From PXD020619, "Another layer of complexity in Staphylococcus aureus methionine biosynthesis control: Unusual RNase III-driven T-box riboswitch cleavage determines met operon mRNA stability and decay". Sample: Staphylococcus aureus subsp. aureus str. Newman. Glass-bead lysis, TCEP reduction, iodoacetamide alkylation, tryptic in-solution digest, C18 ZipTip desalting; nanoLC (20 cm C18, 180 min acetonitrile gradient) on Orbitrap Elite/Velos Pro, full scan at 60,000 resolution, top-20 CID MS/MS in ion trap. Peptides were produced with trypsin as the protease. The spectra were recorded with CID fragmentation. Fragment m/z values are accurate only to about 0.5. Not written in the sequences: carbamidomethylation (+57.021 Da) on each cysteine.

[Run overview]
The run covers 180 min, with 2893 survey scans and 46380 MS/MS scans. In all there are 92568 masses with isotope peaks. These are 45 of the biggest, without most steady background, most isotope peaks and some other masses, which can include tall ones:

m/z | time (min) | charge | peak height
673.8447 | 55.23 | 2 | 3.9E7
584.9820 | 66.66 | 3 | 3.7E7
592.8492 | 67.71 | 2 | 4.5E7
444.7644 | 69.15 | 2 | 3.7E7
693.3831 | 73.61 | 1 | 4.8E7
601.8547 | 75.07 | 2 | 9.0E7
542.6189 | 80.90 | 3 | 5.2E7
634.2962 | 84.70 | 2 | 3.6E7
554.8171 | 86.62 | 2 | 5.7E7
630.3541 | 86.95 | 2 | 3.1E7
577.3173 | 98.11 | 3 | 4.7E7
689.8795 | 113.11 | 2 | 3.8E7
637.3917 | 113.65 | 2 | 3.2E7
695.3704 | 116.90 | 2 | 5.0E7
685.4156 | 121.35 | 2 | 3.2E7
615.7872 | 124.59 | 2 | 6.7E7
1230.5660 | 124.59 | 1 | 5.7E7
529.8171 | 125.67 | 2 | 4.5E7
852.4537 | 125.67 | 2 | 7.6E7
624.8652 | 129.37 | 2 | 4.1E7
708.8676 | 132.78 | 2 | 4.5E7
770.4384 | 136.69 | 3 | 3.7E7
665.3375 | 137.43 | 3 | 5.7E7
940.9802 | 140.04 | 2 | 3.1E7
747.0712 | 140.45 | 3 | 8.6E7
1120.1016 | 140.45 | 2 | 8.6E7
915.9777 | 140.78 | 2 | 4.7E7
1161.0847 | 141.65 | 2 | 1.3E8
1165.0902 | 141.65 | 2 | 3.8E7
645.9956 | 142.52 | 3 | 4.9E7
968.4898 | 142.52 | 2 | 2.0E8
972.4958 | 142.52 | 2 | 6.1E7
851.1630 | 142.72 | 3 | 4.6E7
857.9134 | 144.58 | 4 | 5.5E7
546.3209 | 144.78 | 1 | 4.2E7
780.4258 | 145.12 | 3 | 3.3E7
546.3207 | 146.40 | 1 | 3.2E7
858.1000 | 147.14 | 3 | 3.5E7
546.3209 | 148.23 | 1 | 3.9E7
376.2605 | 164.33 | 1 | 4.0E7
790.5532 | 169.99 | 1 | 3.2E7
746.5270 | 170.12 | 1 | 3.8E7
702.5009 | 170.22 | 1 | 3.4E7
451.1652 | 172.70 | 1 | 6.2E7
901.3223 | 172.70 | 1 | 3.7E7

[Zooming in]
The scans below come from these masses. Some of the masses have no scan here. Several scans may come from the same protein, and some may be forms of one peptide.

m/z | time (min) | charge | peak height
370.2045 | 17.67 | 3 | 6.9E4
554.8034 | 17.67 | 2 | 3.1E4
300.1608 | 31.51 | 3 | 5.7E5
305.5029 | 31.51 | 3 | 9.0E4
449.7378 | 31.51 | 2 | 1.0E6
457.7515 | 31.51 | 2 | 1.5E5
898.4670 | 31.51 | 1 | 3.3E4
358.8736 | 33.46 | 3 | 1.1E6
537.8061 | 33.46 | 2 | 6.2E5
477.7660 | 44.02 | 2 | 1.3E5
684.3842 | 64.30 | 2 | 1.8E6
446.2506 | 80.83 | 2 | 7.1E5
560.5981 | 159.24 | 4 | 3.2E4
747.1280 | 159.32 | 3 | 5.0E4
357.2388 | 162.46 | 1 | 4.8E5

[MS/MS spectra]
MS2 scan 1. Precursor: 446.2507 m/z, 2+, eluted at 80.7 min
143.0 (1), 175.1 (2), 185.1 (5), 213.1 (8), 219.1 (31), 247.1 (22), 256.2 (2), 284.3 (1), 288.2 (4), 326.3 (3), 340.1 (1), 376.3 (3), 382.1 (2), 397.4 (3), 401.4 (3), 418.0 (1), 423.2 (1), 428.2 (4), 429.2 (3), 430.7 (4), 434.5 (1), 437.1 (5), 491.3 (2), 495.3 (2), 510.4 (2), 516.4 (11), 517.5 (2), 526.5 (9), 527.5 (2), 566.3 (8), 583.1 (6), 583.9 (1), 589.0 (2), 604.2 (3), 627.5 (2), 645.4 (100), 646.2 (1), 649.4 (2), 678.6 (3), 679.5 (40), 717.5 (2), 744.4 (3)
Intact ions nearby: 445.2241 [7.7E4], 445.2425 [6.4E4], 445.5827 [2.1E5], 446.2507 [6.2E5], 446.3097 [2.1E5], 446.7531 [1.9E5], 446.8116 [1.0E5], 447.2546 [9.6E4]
Interpretation: FVEDLIR [very strong]
Source protein: GTP cyclohydrolase FolE2 (folE2, A6QEL9)
Peak assignments: 645.4 = y(5)+ | 219.1 = a(2)+ | 247.1 = b(2)+ | 516.4 = y(4)+ | 288.2 = y(2)+ | 376.3 = b(3)+ | 604.2 = b(5)+ | 744.4 = y(6)+ | 401.4 = y(3)+ | 517.5 = y(4)+ M+1 | 175.1 = y(1)+ | 717.5 = b(6)+ | 491.3 = b(4)+

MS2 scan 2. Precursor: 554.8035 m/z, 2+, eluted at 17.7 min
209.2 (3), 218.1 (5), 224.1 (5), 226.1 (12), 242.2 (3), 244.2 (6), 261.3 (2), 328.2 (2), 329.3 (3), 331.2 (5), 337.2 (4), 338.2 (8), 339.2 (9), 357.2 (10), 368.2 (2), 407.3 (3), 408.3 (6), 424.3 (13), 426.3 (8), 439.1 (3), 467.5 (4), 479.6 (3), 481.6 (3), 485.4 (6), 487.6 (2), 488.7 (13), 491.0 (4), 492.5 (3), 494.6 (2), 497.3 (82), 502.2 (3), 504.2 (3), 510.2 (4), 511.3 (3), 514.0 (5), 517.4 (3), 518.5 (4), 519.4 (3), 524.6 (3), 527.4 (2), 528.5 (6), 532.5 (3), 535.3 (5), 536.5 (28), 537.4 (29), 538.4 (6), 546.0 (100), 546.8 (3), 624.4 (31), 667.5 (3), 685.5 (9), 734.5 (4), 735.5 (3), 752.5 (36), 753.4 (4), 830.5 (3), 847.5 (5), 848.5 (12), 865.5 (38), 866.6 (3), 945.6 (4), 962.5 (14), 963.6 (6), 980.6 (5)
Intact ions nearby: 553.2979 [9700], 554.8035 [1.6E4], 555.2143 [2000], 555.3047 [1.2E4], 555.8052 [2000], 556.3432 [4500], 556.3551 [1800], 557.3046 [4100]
Interpretation: DKLKAEYNK [very strong]
Source protein: Uncharacterized protein (NWMN_1645, A0A0H3K8U0)
Peak assignments: 546.0 = precursor-H2O++ | 497.3 = y(8)++ | 865.5 = y(7)+ | 752.5 = y(6)+ | 624.4 = y(5)+ | 962.5 = b(8)+ | 424.3 = y(3)+ | 848.5 = b(7)+ | 226.1 = b(2)-H2O+ | 357.2 = b(3)+ | 339.2 = b(3)-H2O+ | 685.5 = b(6)+ | 963.6 = b(8)+ M+1 | 485.4 = b(4)+ | 535.3 = y(4)-H2O+ | 847.5 = y(7)-H2O+ | 945.6 = b(8)-NH3+ | 753.4 = y(6)+ M+1 | 734.5 = y(6)-H2O+ | 830.5 = b(7)-H2O+ | 329.3 = a(3)+ | 866.6 = y(7)+ M+1 | 667.5 = b(6)-H2O+ | 407.3 = y(3)-NH3+ | 261.3 = y(2)+

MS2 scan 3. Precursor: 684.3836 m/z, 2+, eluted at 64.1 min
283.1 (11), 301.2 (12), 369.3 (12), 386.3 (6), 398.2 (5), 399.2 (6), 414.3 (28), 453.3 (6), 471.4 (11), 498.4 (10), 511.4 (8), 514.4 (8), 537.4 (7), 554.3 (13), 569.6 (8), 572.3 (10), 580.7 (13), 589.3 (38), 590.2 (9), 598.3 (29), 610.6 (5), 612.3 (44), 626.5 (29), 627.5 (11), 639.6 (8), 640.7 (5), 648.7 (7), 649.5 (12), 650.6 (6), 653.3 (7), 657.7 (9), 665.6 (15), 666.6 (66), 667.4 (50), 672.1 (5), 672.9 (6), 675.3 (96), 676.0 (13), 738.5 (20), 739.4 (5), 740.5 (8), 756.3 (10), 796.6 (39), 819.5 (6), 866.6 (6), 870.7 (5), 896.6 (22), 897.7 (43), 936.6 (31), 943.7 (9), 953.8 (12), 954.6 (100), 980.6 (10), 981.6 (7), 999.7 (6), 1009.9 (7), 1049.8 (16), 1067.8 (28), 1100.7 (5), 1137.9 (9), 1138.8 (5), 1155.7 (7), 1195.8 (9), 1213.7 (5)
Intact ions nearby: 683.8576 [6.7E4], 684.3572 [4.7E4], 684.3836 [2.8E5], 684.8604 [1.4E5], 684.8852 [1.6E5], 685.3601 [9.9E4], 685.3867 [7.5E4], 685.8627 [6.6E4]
Interpretation: ATQLGTIANETIK(+8) [very strong]
Source protein: Uncharacterized protein (NWMN_1645, A0A0H3K8U0)
Peak assignments: 954.6 = y(9)+ | 675.3 = precursor-H2O++ | 612.3 = y(5)+ | 897.7 = y(8)+ | 796.6 = y(7)+ | 598.3 = y(11)++ | 414.3 = b(4)+ | 1067.8 = y(10)+ | 738.5 = b(8)-H2O+ | 554.3 = b(6)-H2O+ | 301.2 = b(3)+ | 369.3 = y(3)+ | 283.1 = b(3)-H2O+ | 471.4 = b(5)+ | 498.4 = y(4)+ | 756.3 = b(8)+ | 572.3 = b(6)+ | 1195.8 = y(11)+ | 386.3 = a(4)+ | 999.7 = b(10)+ | 453.3 = b(5)-H2O+ | 870.7 = b(9)+ | 1213.7 = b(12)+ | 1100.7 = b(11)+

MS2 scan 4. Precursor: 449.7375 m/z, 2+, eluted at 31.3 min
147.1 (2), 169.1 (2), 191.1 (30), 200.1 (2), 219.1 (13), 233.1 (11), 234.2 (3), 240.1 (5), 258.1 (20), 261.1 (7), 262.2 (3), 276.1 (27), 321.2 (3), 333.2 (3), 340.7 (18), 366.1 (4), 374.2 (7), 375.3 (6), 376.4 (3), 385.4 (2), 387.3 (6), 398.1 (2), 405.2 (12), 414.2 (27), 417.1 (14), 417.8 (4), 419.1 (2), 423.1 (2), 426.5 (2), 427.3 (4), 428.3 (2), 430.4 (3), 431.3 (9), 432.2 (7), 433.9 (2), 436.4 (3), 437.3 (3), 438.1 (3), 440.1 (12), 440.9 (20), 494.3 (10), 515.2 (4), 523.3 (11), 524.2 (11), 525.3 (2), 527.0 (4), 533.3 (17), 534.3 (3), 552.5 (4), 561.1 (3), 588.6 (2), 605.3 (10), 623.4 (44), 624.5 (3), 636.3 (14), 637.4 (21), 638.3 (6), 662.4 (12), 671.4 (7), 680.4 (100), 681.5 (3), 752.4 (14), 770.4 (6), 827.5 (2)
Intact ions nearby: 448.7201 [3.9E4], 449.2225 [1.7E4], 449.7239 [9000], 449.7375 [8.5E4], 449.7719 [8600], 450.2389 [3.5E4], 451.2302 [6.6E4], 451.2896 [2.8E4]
Interpretation: AFFKEEK [very strong]
Source protein: Uncharacterized protein (NWMN_1645, A0A0H3K8U0)
Peak assignments: 680.4 = y(5)+ | 623.4 = b(5)+ | 191.1 = a(2)+ | 414.2 = y(6)++ | 276.1 = y(2)+ | 440.9 = precursor-H2O++ | 258.1 = y(2)-H2O+ or y(4)-H2O++ | 340.7 = y(5)++ | 533.3 = y(4)+ | 752.4 = b(6)+ | 219.1 = b(2)+ | 662.4 = y(5)-H2O+ | 405.2 = y(3)+ | 494.3 = b(4)+ | 605.3 = b(5)-H2O+ | 515.2 = y(4)-H2O+ | 366.1 = b(3)+ | 534.3 = y(4)+ M+1 | 624.5 = b(5)+ M+1 | 681.5 = y(5)+ M+1 | 827.5 = y(6)+ | 147.1 = y(1)+

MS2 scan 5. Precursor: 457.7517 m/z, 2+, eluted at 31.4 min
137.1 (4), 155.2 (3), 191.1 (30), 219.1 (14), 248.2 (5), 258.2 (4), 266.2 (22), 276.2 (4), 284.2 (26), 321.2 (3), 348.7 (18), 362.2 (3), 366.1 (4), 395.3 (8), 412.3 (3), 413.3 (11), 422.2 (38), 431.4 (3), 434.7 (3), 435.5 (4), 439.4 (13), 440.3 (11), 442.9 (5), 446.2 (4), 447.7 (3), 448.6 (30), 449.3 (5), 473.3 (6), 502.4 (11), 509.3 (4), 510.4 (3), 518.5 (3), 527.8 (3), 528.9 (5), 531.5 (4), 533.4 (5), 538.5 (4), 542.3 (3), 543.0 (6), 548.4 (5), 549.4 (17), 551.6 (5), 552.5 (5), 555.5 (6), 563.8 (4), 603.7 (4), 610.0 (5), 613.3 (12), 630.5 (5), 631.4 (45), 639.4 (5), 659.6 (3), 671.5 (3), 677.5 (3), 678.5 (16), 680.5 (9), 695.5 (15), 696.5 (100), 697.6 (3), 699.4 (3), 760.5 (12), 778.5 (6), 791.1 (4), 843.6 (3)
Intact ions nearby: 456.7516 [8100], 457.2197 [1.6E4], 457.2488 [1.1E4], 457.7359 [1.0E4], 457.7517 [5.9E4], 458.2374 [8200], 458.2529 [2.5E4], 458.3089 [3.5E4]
Relative to scan 4, this peptide measures about 16.03 Da heavier. Shared peaks include scan 4's b(2)+. Shifted by that mass, divided by the ion's charge: that scan's y(4)+ to 549.4, y(5)+ to 696.5, y(5)++ to 348.7, y(6)+ to 843.6, y(6)++ to 422.2.
Interpretation: AFFK(+8)EEK(+8) [very strong]
Source protein: Uncharacterized protein (NWMN_1645, A0A0H3K8U0)
Peak assignments: 696.5 = y(5)+ | 631.4 = b(5)+ | 422.2 = y(6)++ | 191.1 = a(2)+ | 284.2 = y(2)+ | 266.2 = y(2)-H2O+ or y(4)-H2O++ | 348.7 = y(5)++ | 549.4 = y(4)+ | 678.5 = y(5)-H2O+ | 219.1 = b(2)+ | 760.5 = b(6)+ | 613.3 = b(5)-H2O+ | 502.4 = b(4)+ | 413.3 = y(3)+ | 395.3 = y(3)-H2O+ | 531.5 = y(4)-H2O+ | 155.2 = y(1)+ | 843.6 = y(6)+ | 697.6 = y(5)+ M+1

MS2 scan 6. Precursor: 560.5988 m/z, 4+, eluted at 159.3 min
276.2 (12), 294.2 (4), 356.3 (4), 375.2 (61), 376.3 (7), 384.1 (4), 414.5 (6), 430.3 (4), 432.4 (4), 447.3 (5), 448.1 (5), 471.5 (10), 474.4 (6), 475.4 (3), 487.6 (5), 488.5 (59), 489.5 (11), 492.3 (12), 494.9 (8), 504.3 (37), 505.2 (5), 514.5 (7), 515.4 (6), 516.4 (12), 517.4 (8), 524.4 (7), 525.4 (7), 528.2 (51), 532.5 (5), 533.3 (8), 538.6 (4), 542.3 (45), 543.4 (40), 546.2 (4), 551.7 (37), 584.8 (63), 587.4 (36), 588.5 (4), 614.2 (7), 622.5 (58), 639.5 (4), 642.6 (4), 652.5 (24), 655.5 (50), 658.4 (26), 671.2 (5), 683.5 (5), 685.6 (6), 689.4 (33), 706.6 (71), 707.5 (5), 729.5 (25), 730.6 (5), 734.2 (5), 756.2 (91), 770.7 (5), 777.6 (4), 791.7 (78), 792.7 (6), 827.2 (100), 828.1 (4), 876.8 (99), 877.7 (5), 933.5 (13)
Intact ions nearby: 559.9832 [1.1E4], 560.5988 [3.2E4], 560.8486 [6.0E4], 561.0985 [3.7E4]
Interpretation: AKGNLFKAILGIGGAVAAVLVTR [very strong]
Source protein: Uncharacterized protein (NWMN_1645, A0A0H3K8U0)
Peak assignments: 827.2 = b(18)++ | 876.8 = b(19)++ | 756.2 = b(16)++ | 791.7 = b(17)++ | 706.6 = b(15)++ | 584.8 = b(19)+++ | 375.2 = y(3)+ | 488.5 = y(4)+ | 622.5 = b(20)+++ | 528.2 = b(17)+++ | 655.5 = b(21)+++ | 551.7 = b(18)+++ | 504.3 = b(16)+++ | 587.4 = y(5)+ | 689.4 = b(22)+++ | 658.4 = y(6)+ | 729.5 = y(7)+ | 933.5 = b(20)++ | 276.2 = y(2)+ | 489.5 = y(4)+ M+1 | 471.5 = b(15)+++ or y(4)-NH3+ | 376.3 = y(3)+ M+1 | 730.6 = y(7)+ M+1 | 588.5 = y(5)+ M+1 | 642.6 = b(13)++ | 294.2 = y(5)++

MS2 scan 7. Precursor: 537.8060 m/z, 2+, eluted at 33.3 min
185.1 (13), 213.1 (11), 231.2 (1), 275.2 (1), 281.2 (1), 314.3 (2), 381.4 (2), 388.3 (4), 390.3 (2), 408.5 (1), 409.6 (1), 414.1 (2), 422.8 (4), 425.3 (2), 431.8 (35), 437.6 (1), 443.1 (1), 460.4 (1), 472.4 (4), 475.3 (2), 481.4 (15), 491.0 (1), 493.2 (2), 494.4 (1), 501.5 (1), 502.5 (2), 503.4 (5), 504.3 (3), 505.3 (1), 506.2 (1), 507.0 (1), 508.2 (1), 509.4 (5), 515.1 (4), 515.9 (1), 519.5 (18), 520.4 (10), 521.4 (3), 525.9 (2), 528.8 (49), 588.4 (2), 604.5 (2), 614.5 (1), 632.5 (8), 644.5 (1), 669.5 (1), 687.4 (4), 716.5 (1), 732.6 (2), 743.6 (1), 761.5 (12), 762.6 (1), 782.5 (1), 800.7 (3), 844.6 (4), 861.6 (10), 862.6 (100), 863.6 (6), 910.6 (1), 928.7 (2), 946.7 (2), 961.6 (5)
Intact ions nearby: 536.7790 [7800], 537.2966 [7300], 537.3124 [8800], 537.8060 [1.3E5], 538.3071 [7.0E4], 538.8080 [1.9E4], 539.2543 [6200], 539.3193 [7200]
Interpretation: IVTEEDLKK [very strong]
Source protein: Uncharacterized protein (NWMN_1645, A0A0H3K8U0)
Peak assignments: 862.6 = y(7)+ | 528.8 = precursor-H2O++ | 431.8 = y(7)++ | 481.4 = y(8)++ | 185.1 = a(2)+ | 761.5 = y(6)+ | 213.1 = b(2)+ | 632.5 = y(5)+ | 863.6 = y(7)+ M+1 | 503.4 = y(4)+ | 961.6 = y(8)+ | 472.4 = y(8)-H2O++ | 422.8 = y(7)-H2O++ | 844.6 = y(7)-H2O+ | 687.4 = b(6)+ | 388.3 = y(3)+ | 800.7 = b(7)+ | 928.7 = b(8)+ | 762.6 = y(6)+ M+1

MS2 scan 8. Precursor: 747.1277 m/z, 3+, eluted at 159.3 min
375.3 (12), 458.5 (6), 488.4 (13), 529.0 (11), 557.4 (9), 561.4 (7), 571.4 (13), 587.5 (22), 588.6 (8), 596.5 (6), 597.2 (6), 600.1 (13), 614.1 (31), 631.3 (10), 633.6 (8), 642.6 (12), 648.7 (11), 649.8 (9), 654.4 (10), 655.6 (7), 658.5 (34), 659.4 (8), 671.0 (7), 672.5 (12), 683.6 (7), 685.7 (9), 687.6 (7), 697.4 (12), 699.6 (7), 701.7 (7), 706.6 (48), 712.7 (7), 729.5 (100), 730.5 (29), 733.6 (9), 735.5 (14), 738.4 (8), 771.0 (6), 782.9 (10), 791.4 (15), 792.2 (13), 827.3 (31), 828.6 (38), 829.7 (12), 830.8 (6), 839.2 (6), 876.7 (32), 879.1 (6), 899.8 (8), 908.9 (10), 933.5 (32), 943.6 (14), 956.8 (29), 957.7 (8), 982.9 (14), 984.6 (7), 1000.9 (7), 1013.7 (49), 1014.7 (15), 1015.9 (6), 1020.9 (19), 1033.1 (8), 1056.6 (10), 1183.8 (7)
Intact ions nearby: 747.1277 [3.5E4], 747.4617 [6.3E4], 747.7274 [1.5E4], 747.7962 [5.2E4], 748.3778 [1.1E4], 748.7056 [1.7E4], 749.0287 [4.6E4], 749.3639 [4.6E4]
The same neutral mass as scan 6, in a different charge state and at about the same time. The peaks in common include that scan's b(18)++, b(19)++, b(20)++, y(3)+, y(4)+, y(5)+, y(6)+ and y(7)+.
Interpretation: AKGNLFKAILGIGGAVAAVLVTR [very strong]
Source protein: Uncharacterized protein (NWMN_1645, A0A0H3K8U0)
Peak assignments: 729.5 = y(7)+ | 1013.7 = y(11)+ | 706.6 = b(15)++ | 828.6 = y(8)+ | 658.5 = y(6)+ | 933.5 = b(20)++ | 876.7 = b(19)++ | 827.3 = b(18)++ | 614.1 = b(12)++ | 730.5 = y(7)+ M+1 | 956.8 = y(10)+ | 587.5 = y(5)+ | 1020.9 = y(21)++ | 1014.7 = y(11)+ M+1 | 791.4 = b(17)++ | 943.6 = b(9)+ | 982.9 = b(21)++ | 488.4 = y(4)+ | 829.7 = y(8)+ M+1 | 375.3 = y(3)+ | 642.6 = b(13)++ | 529.0 = b(10)++ | 1056.6 = b(10)+ | 631.3 = b(6)+ | 557.4 = b(11)++ | 1033.1 = b(22)++ | 588.6 = y(5)+ M+1 | 957.7 = y(10)+ M+1 | 659.4 = y(6)+ M+1 | 633.6 = b(13)-H2O++ | 671.0 = b(14)++ | 1183.8 = y(13)+

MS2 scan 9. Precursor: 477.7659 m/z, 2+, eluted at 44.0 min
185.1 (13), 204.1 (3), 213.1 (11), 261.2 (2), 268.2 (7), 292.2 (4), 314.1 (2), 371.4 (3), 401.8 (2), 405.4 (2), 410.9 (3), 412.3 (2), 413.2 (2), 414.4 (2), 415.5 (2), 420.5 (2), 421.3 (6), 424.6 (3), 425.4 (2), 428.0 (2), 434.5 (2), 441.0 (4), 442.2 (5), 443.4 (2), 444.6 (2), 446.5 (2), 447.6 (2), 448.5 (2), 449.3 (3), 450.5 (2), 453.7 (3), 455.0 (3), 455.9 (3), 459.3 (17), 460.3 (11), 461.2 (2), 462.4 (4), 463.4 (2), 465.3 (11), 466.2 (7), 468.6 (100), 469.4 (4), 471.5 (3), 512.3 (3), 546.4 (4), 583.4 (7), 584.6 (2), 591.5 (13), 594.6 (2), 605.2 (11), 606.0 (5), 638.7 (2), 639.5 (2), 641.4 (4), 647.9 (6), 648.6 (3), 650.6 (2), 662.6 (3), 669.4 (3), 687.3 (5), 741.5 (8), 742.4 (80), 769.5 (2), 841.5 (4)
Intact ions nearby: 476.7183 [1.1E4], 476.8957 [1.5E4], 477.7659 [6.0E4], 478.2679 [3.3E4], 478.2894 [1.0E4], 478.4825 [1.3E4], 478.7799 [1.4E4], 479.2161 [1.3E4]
Relative to scan 7, this peptide measures about 120.08 Da lighter. The peaks in common include scan 7's b(2)+ and b(6)+. Shifted by that mass: scan 7's y(3)+ to 268.2 (y(2)+ here), y(5)+ to 512.3 (y(4)+ here), y(6)+ to 641.4 (y(5)+ here), y(7)+ to 742.4 (y(6)+ here), y(8)+ to 841.5 (y(7)+ here).
Interpretation: IVTEEDLK(+8) [very strong]
Source protein: Uncharacterized protein (NWMN_1645, A0A0H3K8U0)
Peak assignments: 468.6 = precursor-H2O++ | 742.4 = y(6)+ | 185.1 = a(2)+ | 213.1 = b(2)+ | 268.2 = y(2)+ | 687.3 = b(6)+ | 641.4 = y(5)+ | 841.5 = y(7)+ | 669.4 = b(6)-H2O+ | 512.3 = y(4)+ | 425.4 = b(4)-H2O+ | 314.1 = b(3)+

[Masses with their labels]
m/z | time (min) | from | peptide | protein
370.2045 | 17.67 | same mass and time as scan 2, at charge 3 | DKLKAEYNK | Uncharacterized protein (A0A0H3K8U0)
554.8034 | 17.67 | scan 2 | DKLKAEYNK | Uncharacterized protein (A0A0H3K8U0)
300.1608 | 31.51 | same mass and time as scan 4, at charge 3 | AFFKEEK | Uncharacterized protein (A0A0H3K8U0)
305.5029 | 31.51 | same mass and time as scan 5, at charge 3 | AFFK(+8)EEK(+8) | Uncharacterized protein (A0A0H3K8U0)
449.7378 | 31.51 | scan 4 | AFFKEEK | Uncharacterized protein (A0A0H3K8U0)
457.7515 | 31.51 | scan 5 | AFFK(+8)EEK(+8) | Uncharacterized protein (A0A0H3K8U0)
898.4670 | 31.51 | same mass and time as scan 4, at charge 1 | AFFKEEK | Uncharacterized protein (A0A0H3K8U0)
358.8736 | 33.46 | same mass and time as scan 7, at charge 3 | IVTEEDLKK | Uncharacterized protein (A0A0H3K8U0)
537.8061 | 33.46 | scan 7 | IVTEEDLKK | Uncharacterized protein (A0A0H3K8U0)
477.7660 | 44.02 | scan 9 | IVTEEDLK(+8) | Uncharacterized protein (A0A0H3K8U0)
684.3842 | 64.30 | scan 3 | ATQLGTIANETIK(+8) | Uncharacterized protein (A0A0H3K8U0)
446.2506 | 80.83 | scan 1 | FVEDLIR | folE2
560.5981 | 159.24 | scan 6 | AKGNLFKAILGIGGAVAAVLVTR | Uncharacterized protein (A0A0H3K8U0)
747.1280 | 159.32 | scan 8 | AKGNLFKAILGIGGAVAAVLVTR | Uncharacterized protein (A0A0H3K8U0)
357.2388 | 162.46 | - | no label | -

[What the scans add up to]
- Scans 2, 3, 4, 5, 6, 7, 8 and 9: 6 peptides of Uncharacterized protein (NWMN_1645, A0A0H3K8U0). These scans cover residues 2-24, 29-37, 53-65, 84-90 and 123-131 of its 140 residues.